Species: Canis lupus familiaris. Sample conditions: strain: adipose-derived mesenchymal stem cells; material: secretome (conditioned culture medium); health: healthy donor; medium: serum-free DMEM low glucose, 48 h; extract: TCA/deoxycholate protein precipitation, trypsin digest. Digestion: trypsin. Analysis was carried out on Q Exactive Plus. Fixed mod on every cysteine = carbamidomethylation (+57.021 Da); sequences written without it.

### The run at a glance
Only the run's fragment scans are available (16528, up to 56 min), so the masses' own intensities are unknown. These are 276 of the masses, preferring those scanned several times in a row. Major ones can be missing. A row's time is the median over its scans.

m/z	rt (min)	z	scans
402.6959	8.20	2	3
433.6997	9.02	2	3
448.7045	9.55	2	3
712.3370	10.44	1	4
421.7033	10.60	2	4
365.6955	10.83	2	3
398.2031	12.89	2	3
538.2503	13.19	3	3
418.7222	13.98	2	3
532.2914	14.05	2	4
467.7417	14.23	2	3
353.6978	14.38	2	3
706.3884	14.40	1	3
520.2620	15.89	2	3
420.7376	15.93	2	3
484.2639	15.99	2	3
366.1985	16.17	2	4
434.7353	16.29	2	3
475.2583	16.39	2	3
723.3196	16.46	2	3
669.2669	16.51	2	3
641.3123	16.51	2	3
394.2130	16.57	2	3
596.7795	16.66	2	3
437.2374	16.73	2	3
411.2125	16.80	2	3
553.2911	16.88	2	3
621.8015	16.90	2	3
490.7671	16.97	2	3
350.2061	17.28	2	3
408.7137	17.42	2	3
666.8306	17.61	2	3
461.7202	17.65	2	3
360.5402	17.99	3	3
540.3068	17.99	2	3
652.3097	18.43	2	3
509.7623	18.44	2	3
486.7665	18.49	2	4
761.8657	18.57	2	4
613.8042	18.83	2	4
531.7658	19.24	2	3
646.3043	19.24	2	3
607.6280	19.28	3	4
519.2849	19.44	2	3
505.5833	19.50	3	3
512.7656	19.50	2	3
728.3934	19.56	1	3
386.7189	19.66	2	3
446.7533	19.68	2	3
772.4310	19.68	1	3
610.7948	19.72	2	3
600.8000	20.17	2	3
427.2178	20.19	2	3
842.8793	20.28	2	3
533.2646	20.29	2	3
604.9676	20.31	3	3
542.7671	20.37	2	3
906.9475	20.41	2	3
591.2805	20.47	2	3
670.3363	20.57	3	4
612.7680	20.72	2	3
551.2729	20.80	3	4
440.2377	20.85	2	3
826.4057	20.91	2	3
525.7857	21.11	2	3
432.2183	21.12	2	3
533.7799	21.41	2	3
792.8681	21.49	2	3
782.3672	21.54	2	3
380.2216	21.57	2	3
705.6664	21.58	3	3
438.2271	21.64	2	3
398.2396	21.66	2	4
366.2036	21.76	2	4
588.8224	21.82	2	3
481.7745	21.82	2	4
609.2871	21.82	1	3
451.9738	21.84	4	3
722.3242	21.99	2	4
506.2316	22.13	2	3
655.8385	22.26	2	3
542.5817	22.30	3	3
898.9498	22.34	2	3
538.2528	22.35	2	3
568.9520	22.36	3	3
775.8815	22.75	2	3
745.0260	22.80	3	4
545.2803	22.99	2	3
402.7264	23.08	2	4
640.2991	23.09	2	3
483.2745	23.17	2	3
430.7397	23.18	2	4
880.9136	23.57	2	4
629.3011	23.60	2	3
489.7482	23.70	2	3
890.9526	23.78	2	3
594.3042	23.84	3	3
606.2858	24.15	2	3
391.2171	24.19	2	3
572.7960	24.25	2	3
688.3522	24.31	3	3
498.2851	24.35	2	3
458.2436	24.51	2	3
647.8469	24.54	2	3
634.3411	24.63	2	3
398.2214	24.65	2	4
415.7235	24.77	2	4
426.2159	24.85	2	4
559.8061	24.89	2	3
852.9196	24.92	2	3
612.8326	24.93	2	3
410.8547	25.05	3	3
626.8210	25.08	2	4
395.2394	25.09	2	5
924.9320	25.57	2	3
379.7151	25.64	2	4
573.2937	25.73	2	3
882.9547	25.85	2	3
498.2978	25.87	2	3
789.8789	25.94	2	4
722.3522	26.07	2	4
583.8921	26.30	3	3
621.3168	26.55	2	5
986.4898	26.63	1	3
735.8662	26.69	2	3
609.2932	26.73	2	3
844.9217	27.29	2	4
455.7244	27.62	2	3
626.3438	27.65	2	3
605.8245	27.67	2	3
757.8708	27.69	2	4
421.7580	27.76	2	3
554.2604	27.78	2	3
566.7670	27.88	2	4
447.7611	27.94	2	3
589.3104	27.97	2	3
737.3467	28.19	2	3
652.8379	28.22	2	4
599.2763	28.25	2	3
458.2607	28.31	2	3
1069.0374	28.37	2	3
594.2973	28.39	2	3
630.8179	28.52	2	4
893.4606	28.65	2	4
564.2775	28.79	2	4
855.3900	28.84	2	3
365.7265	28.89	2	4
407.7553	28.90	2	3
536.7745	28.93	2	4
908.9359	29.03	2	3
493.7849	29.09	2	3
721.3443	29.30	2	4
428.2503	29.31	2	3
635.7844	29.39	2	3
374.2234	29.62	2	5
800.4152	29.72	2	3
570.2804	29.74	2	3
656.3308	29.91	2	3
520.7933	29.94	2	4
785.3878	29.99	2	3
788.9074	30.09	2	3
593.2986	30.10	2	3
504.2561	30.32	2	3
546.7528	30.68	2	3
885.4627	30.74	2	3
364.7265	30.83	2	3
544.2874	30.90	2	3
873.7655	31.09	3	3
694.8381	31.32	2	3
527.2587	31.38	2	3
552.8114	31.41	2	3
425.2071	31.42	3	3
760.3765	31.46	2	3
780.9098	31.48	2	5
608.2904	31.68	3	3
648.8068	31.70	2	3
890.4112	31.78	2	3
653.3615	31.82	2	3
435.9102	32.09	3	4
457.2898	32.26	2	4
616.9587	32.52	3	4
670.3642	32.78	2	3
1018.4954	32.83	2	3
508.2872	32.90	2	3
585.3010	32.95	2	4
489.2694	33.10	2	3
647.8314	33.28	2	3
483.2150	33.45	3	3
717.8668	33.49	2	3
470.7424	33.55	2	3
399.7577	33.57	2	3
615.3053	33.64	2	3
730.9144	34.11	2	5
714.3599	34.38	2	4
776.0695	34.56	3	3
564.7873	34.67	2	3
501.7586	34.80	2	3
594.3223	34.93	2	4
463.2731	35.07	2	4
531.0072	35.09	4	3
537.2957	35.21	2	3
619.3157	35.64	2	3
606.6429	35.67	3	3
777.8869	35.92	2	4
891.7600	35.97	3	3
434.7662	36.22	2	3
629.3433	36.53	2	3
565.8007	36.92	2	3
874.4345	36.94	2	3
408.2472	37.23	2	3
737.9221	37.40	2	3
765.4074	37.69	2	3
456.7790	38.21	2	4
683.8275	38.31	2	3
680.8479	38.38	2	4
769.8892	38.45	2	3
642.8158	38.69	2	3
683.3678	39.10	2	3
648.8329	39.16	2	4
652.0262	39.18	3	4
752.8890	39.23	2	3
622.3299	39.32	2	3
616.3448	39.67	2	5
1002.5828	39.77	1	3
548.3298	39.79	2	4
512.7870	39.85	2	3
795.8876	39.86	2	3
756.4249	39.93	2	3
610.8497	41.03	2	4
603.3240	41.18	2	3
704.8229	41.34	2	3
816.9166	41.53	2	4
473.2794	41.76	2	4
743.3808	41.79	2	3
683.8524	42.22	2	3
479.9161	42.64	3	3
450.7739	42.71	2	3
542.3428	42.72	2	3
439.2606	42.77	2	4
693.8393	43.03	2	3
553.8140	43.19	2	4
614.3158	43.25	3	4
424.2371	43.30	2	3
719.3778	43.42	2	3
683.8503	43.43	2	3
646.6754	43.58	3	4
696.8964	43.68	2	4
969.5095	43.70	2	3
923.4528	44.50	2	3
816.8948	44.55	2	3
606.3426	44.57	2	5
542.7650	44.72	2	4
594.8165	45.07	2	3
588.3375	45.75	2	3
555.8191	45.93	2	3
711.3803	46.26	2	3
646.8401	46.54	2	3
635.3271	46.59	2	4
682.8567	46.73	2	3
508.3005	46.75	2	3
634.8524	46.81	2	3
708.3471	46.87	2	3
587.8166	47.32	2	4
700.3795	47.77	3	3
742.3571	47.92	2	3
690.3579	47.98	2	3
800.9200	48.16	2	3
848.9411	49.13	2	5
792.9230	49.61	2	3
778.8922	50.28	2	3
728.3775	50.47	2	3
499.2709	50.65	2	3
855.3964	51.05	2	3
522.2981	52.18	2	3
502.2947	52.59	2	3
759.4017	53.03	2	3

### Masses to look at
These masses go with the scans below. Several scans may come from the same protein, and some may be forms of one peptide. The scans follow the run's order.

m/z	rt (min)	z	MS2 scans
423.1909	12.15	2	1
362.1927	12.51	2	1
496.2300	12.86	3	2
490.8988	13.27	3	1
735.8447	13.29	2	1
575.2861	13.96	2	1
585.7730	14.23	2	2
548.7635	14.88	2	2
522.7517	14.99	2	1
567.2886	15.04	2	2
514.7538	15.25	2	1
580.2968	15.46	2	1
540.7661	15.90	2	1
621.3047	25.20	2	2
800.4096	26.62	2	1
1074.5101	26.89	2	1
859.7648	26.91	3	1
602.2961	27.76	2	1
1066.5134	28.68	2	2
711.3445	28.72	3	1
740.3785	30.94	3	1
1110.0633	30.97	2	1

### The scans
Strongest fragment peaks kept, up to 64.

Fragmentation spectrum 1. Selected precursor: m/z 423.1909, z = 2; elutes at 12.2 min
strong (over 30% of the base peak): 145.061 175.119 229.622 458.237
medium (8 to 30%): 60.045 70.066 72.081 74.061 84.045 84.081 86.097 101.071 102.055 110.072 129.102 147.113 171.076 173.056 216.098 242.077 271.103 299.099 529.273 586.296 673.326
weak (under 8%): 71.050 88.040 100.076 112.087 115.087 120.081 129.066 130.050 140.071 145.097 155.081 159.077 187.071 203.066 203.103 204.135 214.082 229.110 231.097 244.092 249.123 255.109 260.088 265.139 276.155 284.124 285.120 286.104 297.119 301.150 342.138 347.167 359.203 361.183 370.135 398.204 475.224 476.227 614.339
Peak annotations: 60.045: Imm-S, 70.066: Imm-P, 84.045: Imm-E-H2O, 88.040: Imm-D, 101.071: int GA-CO, 102.055: Imm-E, 112.087: Imm-R-NH3, 129.066: int GA, 145.061: a(2), 155.081: int PG, 159.077: int GE-CO, 173.056: b(2), 175.119: y(1), 187.071: int GE, 203.066: int DS, 216.098: int SGA, 229.622: y(4)(2+), 242.077: b(3)-H2O, 260.088: b(3), 265.139: y(5)(2+), 284.124: int PGE, 299.099: b(4)-H2O, 361.183: y(3), 370.135: b(5)-H2O, 458.237: y(4), 529.273: y(5), 586.296: y(6), 673.326: y(7)
Putative IDs:
1. GDSGAPGER [firm, 99%]
Protein: Collagen type III alpha 1 chain (COL3A1, A0A8C0MYN9)

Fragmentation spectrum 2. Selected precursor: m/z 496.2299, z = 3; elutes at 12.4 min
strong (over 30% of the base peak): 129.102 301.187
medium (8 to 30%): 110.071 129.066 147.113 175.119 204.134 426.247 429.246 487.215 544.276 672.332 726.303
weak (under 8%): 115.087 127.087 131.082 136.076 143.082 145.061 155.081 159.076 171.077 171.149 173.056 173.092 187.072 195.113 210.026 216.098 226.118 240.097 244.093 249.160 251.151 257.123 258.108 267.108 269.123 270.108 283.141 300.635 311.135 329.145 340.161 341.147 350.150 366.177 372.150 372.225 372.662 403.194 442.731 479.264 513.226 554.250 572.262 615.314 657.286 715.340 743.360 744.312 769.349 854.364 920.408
Peak annotations: 127.087: int PG-CO, 129.066: int AG, 129.102: y(1)-H2O, 131.082: int SA-CO, 145.061: a(2), 147.113: y(1), 155.081: int PG, 159.076: int SA, 171.077: b(4)-NH3(2+), 173.056: b(2), 187.072: int GE, 204.134: y(2), 216.098: int GSA, 226.118: int GAP, 240.097: int P[Oxidation]GS-H2O, 244.093: int GAD, 258.108: int P[Oxidation]GS, 283.141: b(3)-H2O, 300.635: b(6)(2+), 301.187: y(3), 329.145: b(7)(2+), 340.161: b(4)-H2O, 341.147: b(4)-NH3, 372.225: y(4), 372.662: b(8)(2+), 429.246: y(5), 487.215: b(5), 544.276: y(6), 615.314: y(7), 657.286: b(7), 672.332: y(8), 715.340: y(16)(2+), 726.303: b(8)-H2O, 743.360: y(9), 744.312: b(8), 854.364: b(10)-H2O
Putative IDs:
1. GDKGEP[Oxidation]GSAGADGAPGK [fair, 75%]
Protein: Collagen type III alpha 1 chain (COL3A1, A0A8C0MYN9), if the peptide is right

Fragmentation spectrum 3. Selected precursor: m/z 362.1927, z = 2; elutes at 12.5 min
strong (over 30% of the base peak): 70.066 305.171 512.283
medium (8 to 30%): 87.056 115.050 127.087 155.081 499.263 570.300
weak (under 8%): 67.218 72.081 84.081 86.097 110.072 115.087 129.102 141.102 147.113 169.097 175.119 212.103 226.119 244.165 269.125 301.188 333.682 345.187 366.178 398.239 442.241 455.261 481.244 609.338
Peak annotations: 70.066: Imm-P, 84.081: Imm-K-NH3, 87.056: a(2), 115.050: b(2), 127.087: int GP-CO, 129.102: y(1)-H2O, 147.113: y(1), 155.081: int GP, 212.103: b(3), 244.165: y(2), 269.125: b(4), 301.188: y(3), 305.171: y(7)(2+), 333.682: y(8)(2+), 366.178: int PGGPG, 398.239: y(4), 455.261: y(5), 512.283: y(6), 609.338: y(7)
Putative IDs:
1. GGPGGPGPK [firm, 99%]
Protein: Collagen type III alpha 1 chain (COL3A1, A0A8C0MYN9)

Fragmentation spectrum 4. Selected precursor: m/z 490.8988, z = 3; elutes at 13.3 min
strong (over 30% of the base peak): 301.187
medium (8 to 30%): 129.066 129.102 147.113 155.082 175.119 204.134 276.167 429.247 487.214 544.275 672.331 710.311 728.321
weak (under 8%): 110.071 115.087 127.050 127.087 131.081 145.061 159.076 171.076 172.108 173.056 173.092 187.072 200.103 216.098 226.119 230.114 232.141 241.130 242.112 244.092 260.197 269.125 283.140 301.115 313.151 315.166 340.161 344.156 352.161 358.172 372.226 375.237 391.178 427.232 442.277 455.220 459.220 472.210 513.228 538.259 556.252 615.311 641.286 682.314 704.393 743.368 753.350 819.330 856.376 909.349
Peak annotations: 127.087: int PG-CO, 129.066: int AG, 129.102: y(1)-H2O, 131.081: int SA-CO, 145.061: a(2), 147.113: y(1), 155.082: int PG, 159.076: int SA, 171.076: b(4)-NH3(2+), 173.056: b(2), 187.072: int GE, 200.103: int AGA, 204.134: y(2), 216.098: int GSA, 226.119: int GAP, 242.112: int PGS, 244.092: int GAD, 283.140: b(3)-H2O, 301.115: int GADG, 301.187: y(3), 313.151: int PGSA, 315.166: int KGE, 340.161: b(4)-H2O, 358.172: b(4), 372.226: y(4), 391.178: b(9)-H2O(2+), 429.247: y(5), 459.220: a(5), 487.214: b(5), 544.275: y(6), 615.311: y(7), 641.286: b(7), 672.331: y(8), 710.311: b(8)-H2O, 728.321: b(8), 743.368: y(9), 856.376: b(10)
Putative IDs:
1. GDKGEPGSAGADGAPGK [firm, 99%]
Protein: Collagen type III alpha 1 chain (COL3A1, A0A8C0MYN9)

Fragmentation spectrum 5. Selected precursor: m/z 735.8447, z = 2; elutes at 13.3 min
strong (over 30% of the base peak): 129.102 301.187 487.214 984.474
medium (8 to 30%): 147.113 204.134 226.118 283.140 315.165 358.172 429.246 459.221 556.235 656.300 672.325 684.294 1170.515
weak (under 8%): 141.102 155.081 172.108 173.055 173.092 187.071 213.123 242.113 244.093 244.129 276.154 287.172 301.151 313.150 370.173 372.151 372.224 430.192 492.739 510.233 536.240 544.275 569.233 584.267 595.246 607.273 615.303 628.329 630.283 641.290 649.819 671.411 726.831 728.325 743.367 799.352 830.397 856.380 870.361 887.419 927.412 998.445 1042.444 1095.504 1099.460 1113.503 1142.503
Same neutral mass as scan 4, in a different charge state and at about the same time. The peaks in common include scan 4's y(2), y(3), y(4), y(5), y(6), y(7), y(8) and y(9).
Peak annotations: 129.102: y(1)-H2O, 147.113: y(1), 155.081: int PG, 173.055: b(2), 187.071: int GE, 204.134: y(2), 226.118: int GAP, 242.113: int PGS, 244.093: int GAD, 244.129: int DK, 283.140: b(3)-H2O, 301.151: b(3), 301.187: y(3), 313.150: int PGSA, 315.165: int KGE, 358.172: b(4), 370.173: int PGSAG, 372.224: y(4), 429.246: y(5), 430.192: int DKGE, 459.221: a(5), 487.214: b(5), 492.739: y(12)(2+), 544.275: y(6), 584.267: b(6), 615.303: y(7), 641.290: b(7), 649.819: y(15)(2+), 672.325: y(8), 726.831: prec-H2O(2+), 728.325: b(8), 743.367: y(9), 799.352: b(9), 830.397: y(10), 856.380: b(10), 887.419: y(11), 927.412: b(11), 984.474: y(12), 1042.444: b(12), 1095.504: y(13)-H2O, 1099.460: b(13), 1113.503: y(13), 1142.503: a(14), 1170.515: b(14)
Putative IDs:
1. GDKGEPGSAGADGAPGK [firm, 99%]
Protein: Collagen type III alpha 1 chain (COL3A1, A0A8C0MYN9)

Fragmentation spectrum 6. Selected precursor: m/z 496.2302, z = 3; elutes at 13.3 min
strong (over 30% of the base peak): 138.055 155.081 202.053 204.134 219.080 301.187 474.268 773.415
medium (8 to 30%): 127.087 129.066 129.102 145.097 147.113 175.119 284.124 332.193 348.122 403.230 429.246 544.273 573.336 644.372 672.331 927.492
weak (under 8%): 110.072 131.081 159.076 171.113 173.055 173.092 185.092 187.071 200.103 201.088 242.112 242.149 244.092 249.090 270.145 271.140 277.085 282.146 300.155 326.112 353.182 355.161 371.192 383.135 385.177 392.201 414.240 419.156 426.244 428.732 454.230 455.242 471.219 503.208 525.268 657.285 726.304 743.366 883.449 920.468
Peak annotations: none made
Putative IDs: no peptide assigned

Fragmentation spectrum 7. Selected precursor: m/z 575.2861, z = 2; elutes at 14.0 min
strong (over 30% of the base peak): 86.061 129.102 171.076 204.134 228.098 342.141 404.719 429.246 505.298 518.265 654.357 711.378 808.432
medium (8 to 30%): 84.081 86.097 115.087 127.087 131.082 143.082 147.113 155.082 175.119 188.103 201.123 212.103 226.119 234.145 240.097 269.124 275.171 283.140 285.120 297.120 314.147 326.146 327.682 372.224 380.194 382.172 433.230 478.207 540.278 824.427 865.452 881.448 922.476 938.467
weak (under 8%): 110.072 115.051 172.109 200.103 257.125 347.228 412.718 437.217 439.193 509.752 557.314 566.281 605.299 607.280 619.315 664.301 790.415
Peak annotations: 84.081: Imm-K-NH3, 115.051: b(2), 127.087: int GP-CO, 129.102: y(1)-H2O, 143.082: int GP[Oxidation]-CO, 147.113: y(1), 155.082: int GP, 171.076: int GP[Oxidation], 200.103: a(3), 204.134: y(2), 212.103: int GGP, 226.119: int PQ, 228.098: b(3), 257.125: a(4), 269.124: int GGPG, 275.171: y(3), 283.140: int GPQ, 285.120: b(4), 314.147: a(5), 327.682: y(7)(2+), 342.141: b(5), 372.224: y(4), 380.194: int PGPQ, 382.172: int P[Oxidation]GGPG, 404.719: y(9)(2+), 429.246: y(5), 433.230: y(10)(2+), 437.217: int PGPQG, 439.193: b(6), 478.207: b(7)-H2O, 509.752: y(12)-NH3(2+), 518.265: y(12)(2+), 540.278: y(6)-NH3, 566.281: prec-H2O(2+), 654.357: y(7), 711.378: y(8), 808.432: y(9), 865.452: y(10), 922.476: y(11)
Putative IDs:
1. GGP[Oxidation]GGPGPQGPAGK [fair, 70%]
Protein: Collagen type III alpha 1 chain (COL3A1, A0A8C0MYN9), if the peptide is right

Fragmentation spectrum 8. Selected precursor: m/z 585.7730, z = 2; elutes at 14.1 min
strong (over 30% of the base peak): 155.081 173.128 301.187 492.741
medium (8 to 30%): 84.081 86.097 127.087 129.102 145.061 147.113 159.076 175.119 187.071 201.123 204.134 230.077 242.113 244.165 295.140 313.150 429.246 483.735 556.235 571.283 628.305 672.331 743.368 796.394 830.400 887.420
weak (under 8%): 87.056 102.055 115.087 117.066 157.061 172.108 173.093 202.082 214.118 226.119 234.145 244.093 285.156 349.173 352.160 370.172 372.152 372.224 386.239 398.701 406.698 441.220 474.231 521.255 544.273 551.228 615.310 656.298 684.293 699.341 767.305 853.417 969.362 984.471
Against scan 4, the neutral mass is about 300.14 Da lighter. Recurring here: that scan's y(2), y(3), y(4), y(5), y(6), y(7), y(8) and y(9). Moved by the same mass: that scan's b(5) to 187.071 (b(2) here), b(10) to 556.235 (b(7) here).
Peak annotations: 84.081: Imm-K-NH3, 102.055: Imm-E, 117.066: int GS-CO, 127.087: int PG-CO, 129.102: y(1)-H2O, 145.061: int GS, 147.113: y(1), 155.081: int PG, 159.076: a(2), 187.071: b(2), 204.134: y(2), 226.119: int GAP, 242.113: int PGS, 244.093: int GAD, 301.187: y(3), 313.150: int PGSA, 370.172: int PGSAG, 372.224: y(4), 406.698: y(10)-H2O(2+), 429.246: y(5), 483.735: y(12)-H2O(2+), 492.741: y(12)(2+), 544.273: y(6), 556.235: b(7), 615.310: y(7), 672.331: y(8), 743.368: y(9), 830.400: y(10), 887.420: y(11), 984.471: y(12)
Putative IDs:
1. GEPGSAGADGAPGK [firm, 99%]
Protein: Collagen type III alpha 1 chain (COL3A1, A0A8C0MYN9)

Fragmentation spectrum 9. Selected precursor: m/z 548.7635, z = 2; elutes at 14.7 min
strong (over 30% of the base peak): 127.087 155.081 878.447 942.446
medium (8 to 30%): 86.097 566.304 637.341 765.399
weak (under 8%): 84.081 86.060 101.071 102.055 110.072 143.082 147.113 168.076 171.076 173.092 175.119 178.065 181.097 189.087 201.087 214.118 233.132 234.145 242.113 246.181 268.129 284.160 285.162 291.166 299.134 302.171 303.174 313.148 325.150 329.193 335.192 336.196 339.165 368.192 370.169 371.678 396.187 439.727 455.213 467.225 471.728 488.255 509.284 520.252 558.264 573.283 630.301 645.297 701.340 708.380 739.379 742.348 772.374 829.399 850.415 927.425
Peak annotations: 127.087: a(2), 143.082: int AA, 155.081: b(2), 171.076: int P[Oxidation]G, 175.119: y(1), 242.113: int P[Oxidation]GA, 268.129: b(3), 313.148: int P[Oxidation]GAA, 325.150: b(4), 329.193: y(3), 339.165: int PP[Oxidation]GA, 368.192: a(5), 370.169: int P[Oxidation]GAAG, 396.187: b(5), 439.727: y(10)-CH4SO(2+), 467.225: b(6), 471.728: y(10)(2+), 488.255: y(11)-CH4SO(2+), 509.284: y(5)-CH4SO, 520.252: y(11)(2+), 566.304: y(6)-CH4SO, 573.283: y(5), 630.301: y(6), 637.341: y(7)-CH4SO, 701.340: y(7), 708.380: y(8)-CH4SO, 765.399: y(9)-CH4SO, 772.374: y(8), 829.399: y(9), 878.447: y(10)-CH4SO, 942.446: y(10)
Putative IDs:
1. GPP[Oxidation]GAAGPM[Oxidation]GPR [fair, 80%]
2. GPP[Oxidation]GAAGP[Oxidation]MGPR [speculative, 5%]
Protein: Collagen type III alpha 1 chain (COL3A1, A0A8C0MYN9)

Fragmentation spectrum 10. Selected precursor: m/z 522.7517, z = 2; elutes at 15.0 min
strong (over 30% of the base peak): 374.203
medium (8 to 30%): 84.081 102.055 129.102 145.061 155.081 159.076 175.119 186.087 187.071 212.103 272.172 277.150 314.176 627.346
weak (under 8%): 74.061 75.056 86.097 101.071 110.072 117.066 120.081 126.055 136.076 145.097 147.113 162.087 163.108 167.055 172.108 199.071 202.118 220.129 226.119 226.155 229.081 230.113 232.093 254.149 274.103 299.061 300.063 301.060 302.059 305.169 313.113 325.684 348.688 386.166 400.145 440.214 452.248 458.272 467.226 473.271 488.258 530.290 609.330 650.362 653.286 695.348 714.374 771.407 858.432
Peak annotations: none made
Putative IDs: no peptide assigned

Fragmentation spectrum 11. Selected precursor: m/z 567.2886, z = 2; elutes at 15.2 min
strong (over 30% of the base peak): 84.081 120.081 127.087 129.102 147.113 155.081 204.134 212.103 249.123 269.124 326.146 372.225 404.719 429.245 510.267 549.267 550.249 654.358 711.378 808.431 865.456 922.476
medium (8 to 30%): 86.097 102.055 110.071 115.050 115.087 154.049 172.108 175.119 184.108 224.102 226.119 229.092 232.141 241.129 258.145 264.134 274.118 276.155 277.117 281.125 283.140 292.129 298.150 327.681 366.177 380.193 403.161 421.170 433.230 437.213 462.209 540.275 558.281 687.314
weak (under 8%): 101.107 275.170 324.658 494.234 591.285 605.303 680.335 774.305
Peak annotations: 84.081: Imm-K-NH3, 101.107: Imm-K, 115.050: b(2), 127.087: int GP-CO, 129.102: y(1)-H2O, 147.113: y(1), 155.081: int GP, 184.108: a(3), 204.134: y(2), 212.103: b(3), 226.119: int PQ, 241.129: a(4), 258.145: y(3)-NH3, 269.124: b(4), 275.170: y(3), 283.140: int GPQ, 298.150: a(5), 326.146: b(5), 327.681: y(7)(2+), 366.177: int PGGPG, 372.225: y(4), 380.193: int PGPQ, 404.719: y(9)(2+), 429.245: y(5), 433.230: y(10)(2+), 437.213: int PGPQG, 462.209: b(7)-H2O, 510.267: y(12)(2+), 540.275: y(6)-NH3, 558.281: prec-H2O(2+), 654.358: y(7), 687.314: b(9)-H2O, 711.378: y(8), 808.431: y(9), 865.456: y(10), 922.476: y(11)
Putative IDs:
1. GGPGGPGPQGPAGK [firm, 99%]
Protein: Collagen type III alpha 1 chain (COL3A1, A0A8C0MYN9)

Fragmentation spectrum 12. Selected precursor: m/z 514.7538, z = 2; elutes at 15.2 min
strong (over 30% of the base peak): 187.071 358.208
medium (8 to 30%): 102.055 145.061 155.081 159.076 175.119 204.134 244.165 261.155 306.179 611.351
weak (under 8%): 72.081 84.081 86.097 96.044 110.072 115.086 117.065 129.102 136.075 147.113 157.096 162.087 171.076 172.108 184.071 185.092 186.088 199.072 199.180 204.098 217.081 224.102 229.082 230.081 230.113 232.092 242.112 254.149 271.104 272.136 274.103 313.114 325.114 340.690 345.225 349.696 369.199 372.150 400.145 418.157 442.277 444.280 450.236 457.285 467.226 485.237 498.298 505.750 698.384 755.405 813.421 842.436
Peak annotations: 72.081: Imm-V, 84.081: Imm-K-NH3, 102.055: Imm-E, 117.065: int SG-CO, 129.102: y(1)-H2O, 145.061: int SG, 147.113: y(1), 155.081: int PG, 157.096: int GV, 159.076: a(2), 185.092: int SP, 187.071: b(2), 199.072: int ES-H2O, 204.134: y(2), 217.081: int ES, 224.102: int GSP-H2O, 232.092: int SGS, 242.112: int GSP, 254.149: int PGV, 261.155: y(3), 274.103: b(3), 306.179: y(7)(2+), 313.114: b(4)-H2O, 340.690: y(8)-H2O(2+), 349.696: y(8)(2+), 358.208: y(4), 369.199: y(9)-H2O(2+), 400.145: b(5)-H2O, 418.157: b(5), 505.750: prec-H2O(2+), 611.351: y(7), 698.384: y(8), 755.405: y(9), 842.436: y(10)
Putative IDs:
1. GESGSPGVPGGK [firm, 99%]
Protein: Collagen type III alpha 1 chain (COL3A1, A0A8C0MYN9)

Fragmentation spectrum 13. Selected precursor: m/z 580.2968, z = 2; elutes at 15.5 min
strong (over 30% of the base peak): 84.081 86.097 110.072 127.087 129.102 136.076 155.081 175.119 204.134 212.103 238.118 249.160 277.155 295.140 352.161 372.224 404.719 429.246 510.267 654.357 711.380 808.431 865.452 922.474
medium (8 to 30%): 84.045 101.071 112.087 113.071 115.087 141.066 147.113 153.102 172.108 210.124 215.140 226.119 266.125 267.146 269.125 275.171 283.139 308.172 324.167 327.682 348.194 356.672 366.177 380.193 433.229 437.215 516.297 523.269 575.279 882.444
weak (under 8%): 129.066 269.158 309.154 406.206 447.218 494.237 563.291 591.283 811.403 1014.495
Compared with scan 11, the neutral mass is about 26.02 Da heavier. The peaks in common include scan 11's y(7)(2+), y(8), y(9), y(9)(2+), y(10), y(10)(2+), y(11) and y(12)(2+). Moved by the same mass: that scan's b(2) to 141.066, b(3) to 238.118, b(4) to 295.140, b(5) to 352.161.
Peak annotations: 84.045: b(1), 84.081: Imm-K-NH3, 101.071: Imm-Q, 113.071: a(2), 127.087: int GP-CO, 129.066: int AG, 129.102: y(1)-H2O, 141.066: b(2), 147.113: y(1), 155.081: int GP, 204.134: y(2), 210.124: a(3), 212.103: int GPG, 226.119: int PQ, 238.118: b(3), 267.146: a(4), 269.125: int GPGG, 275.171: y(3), 283.139: int GPQ, 295.140: b(4), 309.154: int PGGP, 324.167: a(5), 327.682: y(7)(2+), 352.161: b(5), 366.177: int PGGPG, 372.224: y(4), 380.193: int PGPQ, 404.719: y(9)(2+), 429.246: y(5), 433.229: y(10)(2+), 437.215: int PGPQG, 510.267: y(12)(2+), 654.357: y(7), 711.380: y(8), 808.431: y(9), 865.452: y(10), 922.474: y(11)
Putative IDs:
1. [Delta:H(2)C(2)]-GGPGGPGPQGPAGK [good, 90%]
Protein: Collagen type III alpha 1 chain (COL3A1, A0A8C0MYN9)

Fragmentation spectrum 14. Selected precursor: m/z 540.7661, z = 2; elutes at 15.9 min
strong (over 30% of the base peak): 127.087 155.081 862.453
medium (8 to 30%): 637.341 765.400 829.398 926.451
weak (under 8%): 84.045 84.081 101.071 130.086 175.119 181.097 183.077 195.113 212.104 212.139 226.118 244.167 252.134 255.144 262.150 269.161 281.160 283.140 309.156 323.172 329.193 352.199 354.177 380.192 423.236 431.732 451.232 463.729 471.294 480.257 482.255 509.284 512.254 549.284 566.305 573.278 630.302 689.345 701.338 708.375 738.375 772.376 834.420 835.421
Peak annotations: 127.087: a(2), 155.081: b(2), 175.119: y(1), 195.113: int PP, 226.118: int PGA, 252.134: b(3), 255.144: y(2)-NH3, 281.160: a(4), 309.156: b(4), 323.172: int PPGA, 329.193: y(3), 352.199: a(5), 354.177: int PGAAG, 380.192: b(5), 423.236: a(6), 431.732: y(10)-CH4SO(2+), 451.232: b(6), 463.729: y(10)(2+), 480.257: y(11)-CH4SO(2+), 509.284: y(5)-CH4SO, 512.254: y(11)(2+), 566.305: y(6)-CH4SO, 573.278: y(5), 630.302: y(6), 637.341: y(7)-CH4SO, 701.338: y(7), 708.375: y(8)-CH4SO, 765.400: y(9)-CH4SO, 772.376: y(8), 829.398: y(9), 862.453: y(10)-CH4SO, 926.451: y(10)
Putative IDs:
1. GPPGAAGPM[Oxidation]GPR [firm, 99%]
Protein: Collagen type III alpha 1 chain (COL3A1, A0A8C0MYN9)

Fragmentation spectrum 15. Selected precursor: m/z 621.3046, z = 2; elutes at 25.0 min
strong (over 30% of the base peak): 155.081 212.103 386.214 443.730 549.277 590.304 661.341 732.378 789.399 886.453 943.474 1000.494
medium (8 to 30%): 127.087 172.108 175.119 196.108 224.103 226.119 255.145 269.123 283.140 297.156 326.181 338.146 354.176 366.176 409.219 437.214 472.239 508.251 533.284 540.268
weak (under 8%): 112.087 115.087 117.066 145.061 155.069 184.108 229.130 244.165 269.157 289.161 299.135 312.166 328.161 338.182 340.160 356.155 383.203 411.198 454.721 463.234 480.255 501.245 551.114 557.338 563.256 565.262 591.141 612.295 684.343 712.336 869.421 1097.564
Peak annotations: 112.087: Imm-R-NH3, 117.066: a(2), 127.087: int PG-CO, 145.061: b(2), 155.081: int PG, 175.119: y(1), 212.103: int PGG, 224.103: b(3)-H2O, 226.119: int PGA, 269.123: int GGPG, 283.140: int GPGA, 289.161: y(3), 297.156: int PGAA, 299.135: b(4), 328.161: a(5), 338.146: b(5)-H2O, 354.176: int PGAAG, 356.155: b(5), 366.176: int PGGPG, 386.214: y(4), 437.214: int PGGPGA, 443.730: y(10)(2+), 472.239: y(11)(2+), 501.245: int PGAAGF, 533.284: y(5), 549.277: y(13)(2+), 563.256: b(8)-H2O, 590.304: y(6), 612.295: prec-H2O(2+), 661.341: y(7), 732.378: y(8), 789.399: y(9), 869.421: y(10)-NH3, 886.453: y(10), 943.474: y(11), 1000.494: y(12)
Putative IDs:
1. GSPGGPGAAGFPGGR [firm, 99%]
Protein: Collagen type III alpha 1 chain (COL3A1, A0A8C0MYN9)

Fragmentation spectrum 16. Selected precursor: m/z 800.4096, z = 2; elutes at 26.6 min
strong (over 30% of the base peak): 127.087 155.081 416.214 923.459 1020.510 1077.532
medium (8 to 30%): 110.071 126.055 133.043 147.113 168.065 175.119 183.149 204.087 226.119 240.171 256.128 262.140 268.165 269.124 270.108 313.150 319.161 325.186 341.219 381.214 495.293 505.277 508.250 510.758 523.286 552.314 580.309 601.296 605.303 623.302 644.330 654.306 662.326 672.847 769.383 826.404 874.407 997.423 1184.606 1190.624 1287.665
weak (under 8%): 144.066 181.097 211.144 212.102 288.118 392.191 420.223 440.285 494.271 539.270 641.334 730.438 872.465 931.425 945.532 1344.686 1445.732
Peak annotations: 127.087: a(2), 147.113: y(1), 155.081: b(2), 183.149: int PI-CO, 211.144: int PI, 226.119: int QP, 256.128: b(3), 262.140: y(2), 268.165: int GPI, 270.108: int PGD, 313.150: b(4), 319.161: y(3), 325.186: int GPIG, 392.191: b(5)-H2O, 416.214: y(4), 420.223: int PPGPA, 495.293: a(6), 505.277: b(6)-H2O, 508.250: int PGPAGQ, 510.758: y(11)(2+), 523.286: b(6), 539.270: y(12)(2+), 552.314: a(7), 580.309: b(7), 601.296: y(6), 672.847: y(15)(2+), 769.383: y(8), 826.404: y(9), 923.459: y(10), 1020.510: y(11), 1077.532: y(12), 1184.606: b(14), 1190.624: y(13), 1287.665: y(14), 1344.686: y(15), 1445.732: y(16)
Putative IDs:
1. GPTGPIGPPGPAGQPGDK [firm, 99%]
Protein: Collagen type III alpha 1 chain (COL3A1, A0A8C0MYN9)

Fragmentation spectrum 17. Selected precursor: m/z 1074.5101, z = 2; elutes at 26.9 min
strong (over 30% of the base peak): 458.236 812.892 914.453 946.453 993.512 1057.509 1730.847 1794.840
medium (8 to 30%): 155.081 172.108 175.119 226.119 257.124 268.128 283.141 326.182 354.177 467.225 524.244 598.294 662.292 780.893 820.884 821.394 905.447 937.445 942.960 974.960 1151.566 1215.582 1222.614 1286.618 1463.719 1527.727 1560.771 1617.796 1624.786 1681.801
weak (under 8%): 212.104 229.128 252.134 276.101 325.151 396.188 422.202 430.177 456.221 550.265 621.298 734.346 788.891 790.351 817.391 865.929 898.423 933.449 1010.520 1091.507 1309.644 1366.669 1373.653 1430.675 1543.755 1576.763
Peak annotations: 155.081: int GP, 172.108: a(3), 175.119: y(1), 226.119: int AGP, 229.128: a(4), 252.134: int GPP, 257.124: b(4), 268.128: int GPP[Oxidation], 325.151: int GPP[Oxidation]G, 326.182: a(5), 354.177: b(5), 422.202: int P[Oxidation]GPPG, 430.177: int QGM[Oxidation]P, 458.236: y(4), 467.225: b(6), 524.244: b(7), 598.294: y(6)-CH4SO, 621.298: b(8), 662.292: y(6), 780.893: y(17)-CH4SO(2+), 790.351: y(7), 812.892: y(17)(2+), 905.447: a(12), 914.453: y(20)-CH4SO(2+), 933.449: b(12), 937.445: y(20)-H2O(2+), 942.960: y(21)-CH4SO(2+), 946.453: y(20)(2+), 974.960: y(21)(2+), 993.512: y(10)-CH4SO, 1057.509: y(10), 1091.507: b(14), 1215.582: y(12), 1222.614: y(13)-CH4SO, 1286.618: y(13), 1309.644: y(14)-CH4SO, 1366.669: y(15)-CH4SO, 1373.653: y(14), 1430.675: y(15), 1463.719: y(16)-CH4SO, 1527.727: y(16), 1543.755: b(19), 1560.771: y(17)-CH4SO, 1617.796: y(18)-CH4SO, 1624.786: y(17), 1681.801: y(18), 1730.847: y(19)-CH4SO, 1794.840: y(19)
Putative IDs:
1. GAAGPP[Oxidation]GPPGSAGTPGLQGM[Oxidation]PGER [good, 85%]
Protein: Collagen type III alpha 1 chain (COL3A1, A0A8C0MYN9)

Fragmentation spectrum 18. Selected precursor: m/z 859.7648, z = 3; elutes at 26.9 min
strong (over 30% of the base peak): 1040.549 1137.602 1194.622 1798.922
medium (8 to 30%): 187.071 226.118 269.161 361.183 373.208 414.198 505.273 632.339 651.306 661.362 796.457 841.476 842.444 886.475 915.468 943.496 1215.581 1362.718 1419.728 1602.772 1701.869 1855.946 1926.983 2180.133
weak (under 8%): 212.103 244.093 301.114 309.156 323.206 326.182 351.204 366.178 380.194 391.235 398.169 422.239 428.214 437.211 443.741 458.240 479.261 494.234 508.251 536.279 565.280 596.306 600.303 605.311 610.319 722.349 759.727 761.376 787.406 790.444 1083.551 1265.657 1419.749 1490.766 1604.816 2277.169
Peak annotations: none made
Putative IDs: no peptide assigned

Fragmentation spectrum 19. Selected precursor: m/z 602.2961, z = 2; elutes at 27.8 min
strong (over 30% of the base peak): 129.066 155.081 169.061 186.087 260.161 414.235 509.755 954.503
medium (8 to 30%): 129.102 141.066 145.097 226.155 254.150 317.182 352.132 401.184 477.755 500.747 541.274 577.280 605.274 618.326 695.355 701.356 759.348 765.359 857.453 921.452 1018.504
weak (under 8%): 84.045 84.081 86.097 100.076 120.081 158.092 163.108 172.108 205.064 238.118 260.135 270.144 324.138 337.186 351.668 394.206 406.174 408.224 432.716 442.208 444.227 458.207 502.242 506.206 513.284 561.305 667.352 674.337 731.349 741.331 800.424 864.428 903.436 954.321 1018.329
Peak annotations: 84.045: Imm-Q-NH3, 84.081: Imm-K-NH3, 120.081: Imm-F, 129.102: y(1)-H2O, 155.081: int PG, 158.092: a(2), 169.061: b(2)-NH3, 186.087: b(2), 205.064: int M[Oxidation]G, 254.150: int PGV, 260.161: y(2), 317.182: y(3), 352.132: int M[Oxidation]GF, 401.184: int PGVM[Oxidation], 414.235: y(4), 432.716: y(8)(2+), 458.207: int PGVM[Oxidation]G, 477.755: y(10)-CH4SO(2+), 509.755: y(10)(2+), 561.305: y(5), 605.274: int PGVM[Oxidation]GF, 618.326: y(6), 765.359: y(7), 857.453: y(9)-CH4SO, 864.428: y(8), 921.452: y(9), 954.503: y(10)-CH4SO, 1018.504: y(10)
Putative IDs:
1. GQPGVM[Oxidation]GFPGP[Oxidation]K [fair, 70%]
2. GQPGVM[Oxidation]GFP[Oxidation]GPK [speculative, 5%]
Protein: Collagen type III alpha 1 chain (COL3A1, A0A8C0MYN9), if the peptide is right

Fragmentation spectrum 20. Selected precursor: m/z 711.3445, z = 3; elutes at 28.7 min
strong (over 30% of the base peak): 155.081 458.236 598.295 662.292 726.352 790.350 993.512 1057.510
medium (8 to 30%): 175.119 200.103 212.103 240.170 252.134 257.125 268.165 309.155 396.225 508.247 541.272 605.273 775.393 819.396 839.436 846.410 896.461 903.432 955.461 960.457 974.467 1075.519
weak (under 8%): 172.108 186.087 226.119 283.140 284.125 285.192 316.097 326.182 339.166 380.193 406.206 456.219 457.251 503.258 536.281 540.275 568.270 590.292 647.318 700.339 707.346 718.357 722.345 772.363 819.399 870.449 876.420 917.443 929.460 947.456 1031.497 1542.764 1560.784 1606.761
Against scan 17, this peptide measures about 15.99 Da lighter. Shared peaks include that scan's b(4), y(1), y(4), y(6), y(7) and y(10). Moved by the same mass: scan 17's b(7) to 508.247, b(12) to 917.443, b(14) to 1075.519.
Peak annotations: 155.081: int GP, 172.108: a(3), 175.119: y(1), 186.087: int QG, 200.103: b(3), 226.119: int AGP, 252.134: int GPP, 257.125: b(4), 268.165: int PGL, 284.125: int PGE, 309.155: int GPPG, 339.166: int PPGS, 396.225: int PGLQ, 406.206: int PGPPG, 458.236: y(4), 503.258: int PPGPPG, 508.247: b(7), 541.272: y(5)-CH4SO, 598.295: y(6)-CH4SO, 605.273: y(5), 662.292: y(6), 726.352: y(7)-CH4SO, 790.350: y(7), 839.436: y(8)-CH4SO, 846.410: b(11), 896.461: y(9)-CH4SO, 903.432: y(8), 917.443: b(12), 960.457: y(9), 974.467: b(13), 993.512: y(10)-CH4SO, 1057.510: y(10), 1075.519: b(14), 1560.784: y(17)-CH4SO, 1606.761: y(17)-H2O
Putative IDs:
1. GAAGPPGPPGSAGTPGLQGM[Oxidation]PGER [firm, 99%]
Protein: Collagen type III alpha 1 chain (COL3A1, A0A8C0MYN9)

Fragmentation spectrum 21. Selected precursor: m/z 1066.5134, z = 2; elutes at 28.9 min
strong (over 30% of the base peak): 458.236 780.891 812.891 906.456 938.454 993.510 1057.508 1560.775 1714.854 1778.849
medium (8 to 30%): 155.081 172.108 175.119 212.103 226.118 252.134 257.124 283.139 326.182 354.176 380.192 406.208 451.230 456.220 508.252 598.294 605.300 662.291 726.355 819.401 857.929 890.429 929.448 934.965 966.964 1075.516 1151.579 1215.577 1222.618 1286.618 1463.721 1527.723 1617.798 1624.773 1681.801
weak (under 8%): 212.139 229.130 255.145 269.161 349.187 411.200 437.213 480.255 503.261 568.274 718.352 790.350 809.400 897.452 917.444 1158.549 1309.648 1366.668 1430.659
The same neutral mass as scan 20, in a different charge state and at about the same time. Recurring here: scan 20's b(7), b(12), b(14), y(1), y(4), y(6), y(7) and y(10).
Peak annotations: 155.081: int GP, 172.108: a(3), 175.119: y(1), 226.118: int AGP, 229.130: a(4), 252.134: int GPP, 257.124: b(4), 326.182: a(5), 349.187: int PPGP, 354.176: b(5), 406.208: int PGPPG, 451.230: b(6), 458.236: y(4), 480.255: a(7), 503.261: int PPGPPG, 508.252: b(7), 598.294: y(6)-CH4SO, 605.300: b(8), 662.291: y(6), 726.355: y(7)-CH4SO, 780.891: y(17)-CH4SO(2+), 790.350: y(7), 812.891: y(17)(2+), 906.456: y(20)-CH4SO(2+), 917.444: b(12), 929.448: y(20)-H2O(2+), 934.965: y(21)-CH4SO(2+), 938.454: y(20)(2+), 966.964: y(21)(2+), 993.510: y(10)-CH4SO, 1057.508: y(10), 1075.516: b(14), 1151.579: y(12)-CH4SO, 1158.549: y(11), 1215.577: y(12), 1222.618: y(13)-CH4SO, 1286.618: y(13), 1309.648: y(14)-CH4SO, 1366.668: y(15)-CH4SO, 1430.659: y(15), 1463.721: y(16)-CH4SO, 1527.723: y(16), 1560.775: y(17)-CH4SO, 1617.798: y(18)-CH4SO, 1624.773: y(17), 1681.801: y(18), 1714.854: y(19)-CH4SO, 1778.849: y(19)
Putative IDs:
1. GAAGPPGPPGSAGTPGLQGM[Oxidation]PGER [firm, 99%]
Protein: Collagen type III alpha 1 chain (COL3A1, A0A8C0MYN9)

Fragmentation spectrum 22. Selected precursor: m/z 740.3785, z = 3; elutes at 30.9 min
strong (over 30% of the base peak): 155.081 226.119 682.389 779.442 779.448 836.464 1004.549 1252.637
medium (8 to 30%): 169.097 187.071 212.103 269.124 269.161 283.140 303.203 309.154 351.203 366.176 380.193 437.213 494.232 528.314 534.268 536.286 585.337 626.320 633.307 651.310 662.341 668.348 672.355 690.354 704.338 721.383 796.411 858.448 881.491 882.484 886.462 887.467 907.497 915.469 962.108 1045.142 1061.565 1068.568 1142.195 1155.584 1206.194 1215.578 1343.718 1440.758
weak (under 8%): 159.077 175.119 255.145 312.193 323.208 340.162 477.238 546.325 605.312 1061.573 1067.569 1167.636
Peak annotations: 159.077: a(2), 187.071: b(2), 212.103: int GGP, 226.119: int AGP, 283.140: int GPQ, 303.203: y(3), 309.154: int GGPP, 340.162: int GPQG, 351.203: int PPGV, 380.193: int PGPQ, 437.213: int PGPQG, 528.314: y(5), 534.268: int PPGPQG, 536.286: int PGPQGV, 585.337: y(6), 651.310: b(8), 672.355: y(16)(2+), 682.389: y(7), 704.338: b(9)-H2O, 779.442: y(8), 836.464: y(9), 907.497: y(10), 1004.549: y(11), 1061.573: y(12), 1215.578: b(16), 1343.718: y(16), 1440.758: y(17)
Putative IDs:
1. GEGGPPGVAGPPGGAGPAGPPGPQGVK [firm, 99%]
Protein: Collagen type III alpha 1 chain (COL3A1, A0A8C0MYN9)

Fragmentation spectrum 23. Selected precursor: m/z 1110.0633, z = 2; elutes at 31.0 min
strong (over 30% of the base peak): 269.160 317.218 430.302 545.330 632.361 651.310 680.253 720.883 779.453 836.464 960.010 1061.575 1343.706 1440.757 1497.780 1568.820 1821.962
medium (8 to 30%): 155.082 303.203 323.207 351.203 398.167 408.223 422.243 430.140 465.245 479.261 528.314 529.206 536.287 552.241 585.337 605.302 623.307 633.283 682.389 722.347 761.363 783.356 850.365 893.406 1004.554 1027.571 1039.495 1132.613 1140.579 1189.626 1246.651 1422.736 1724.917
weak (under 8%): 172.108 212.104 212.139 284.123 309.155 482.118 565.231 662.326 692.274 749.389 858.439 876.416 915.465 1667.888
Same neutral mass as scan 22, in a different charge state and at about the same time. Recurring here: that scan's y(5), y(6), y(7), y(9), y(11), y(12), y(16) and y(17).
Peak annotations: 155.082: int GP, 212.104: int GGP, 303.203: y(3), 309.155: int GGPP, 351.203: int PPGV, 398.167: b(5), 422.243: int PPGVA, 479.261: int PPGVAG, 528.314: y(5), 536.287: int PGPQGV, 552.241: b(7), 585.337: y(6), 651.310: b(8), 682.389: y(7), 720.883: y(17)(2+), 722.347: b(9), 749.389: y(18)(2+), 761.363: b(10)-H2O, 836.464: y(9), 876.416: b(11), 960.010: y(23)(2+), 1004.554: y(11), 1061.575: y(12), 1132.613: y(13), 1189.626: y(14), 1246.651: y(15), 1343.706: y(16), 1440.757: y(17), 1497.780: y(18), 1568.820: y(19), 1667.888: y(20), 1724.917: y(21), 1821.962: y(22)
Putative IDs:
1. GEGGPPGVAGPPGGAGPAGPPGPQGVK [firm, 99%]
Protein: Collagen type III alpha 1 chain (COL3A1, A0A8C0MYN9)

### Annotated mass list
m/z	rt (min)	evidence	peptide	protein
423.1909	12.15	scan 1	GDSGAPGER	COL3A1
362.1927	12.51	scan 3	GGPGGPGPK	COL3A1
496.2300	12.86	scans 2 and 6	GDKGEP[Oxidation]GSAGADGAPGK (uncertain)	COL3A1, if the peptide is right
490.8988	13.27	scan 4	GDKGEPGSAGADGAPGK	COL3A1
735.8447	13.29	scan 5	GDKGEPGSAGADGAPGK	COL3A1
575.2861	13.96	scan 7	GGP[Oxidation]GGPGPQGPAGK (uncertain)	COL3A1, if the peptide is right
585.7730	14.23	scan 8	GEPGSAGADGAPGK	COL3A1
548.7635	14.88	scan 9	GPP[Oxidation]GAAGPM[Oxidation]GPR (site uncertain)	COL3A1
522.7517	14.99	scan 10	not assigned	-
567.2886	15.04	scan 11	GGPGGPGPQGPAGK	COL3A1
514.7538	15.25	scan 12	GESGSPGVPGGK	COL3A1
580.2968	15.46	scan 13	[Delta:H(2)C(2)]-GGPGGPGPQGPAGK	COL3A1
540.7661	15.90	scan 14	GPPGAAGPM[Oxidation]GPR	COL3A1
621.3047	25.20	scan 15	GSPGGPGAAGFPGGR	COL3A1
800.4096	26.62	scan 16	GPTGPIGPPGPAGQPGDK	COL3A1
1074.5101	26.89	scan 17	GAAGPP[Oxidation]GPPGSAGTPGLQGM[Oxidation]PGER	COL3A1
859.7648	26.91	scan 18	not assigned	-
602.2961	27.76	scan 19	GQPGVM[Oxidation]GFPGP[Oxidation]K (uncertain)	COL3A1, if the peptide is right
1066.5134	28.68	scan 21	GAAGPPGPPGSAGTPGLQGM[Oxidation]PGER	COL3A1
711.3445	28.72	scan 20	GAAGPPGPPGSAGTPGLQGM[Oxidation]PGER	COL3A1
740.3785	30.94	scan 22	GEGGPPGVAGPPGGAGPAGPPGPQGVK	COL3A1
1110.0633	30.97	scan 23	GEGGPPGVAGPPGGAGPAGPPGPQGVK	COL3A1

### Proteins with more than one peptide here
- Scans 1, 3, 4, 5, 8, 9, 11, 12, 13, 14, 15, 16, 17, 20, 21, 22 and 23: 11 peptides of Collagen type III alpha 1 chain (COL3A1, A0A8C0MYN9). These scans cover residues 597-610, 663-695, 708-757, 762-779, 834-860 and 864-878 of its 1465 residues. Scans 2, 7 and 19 may belong here too.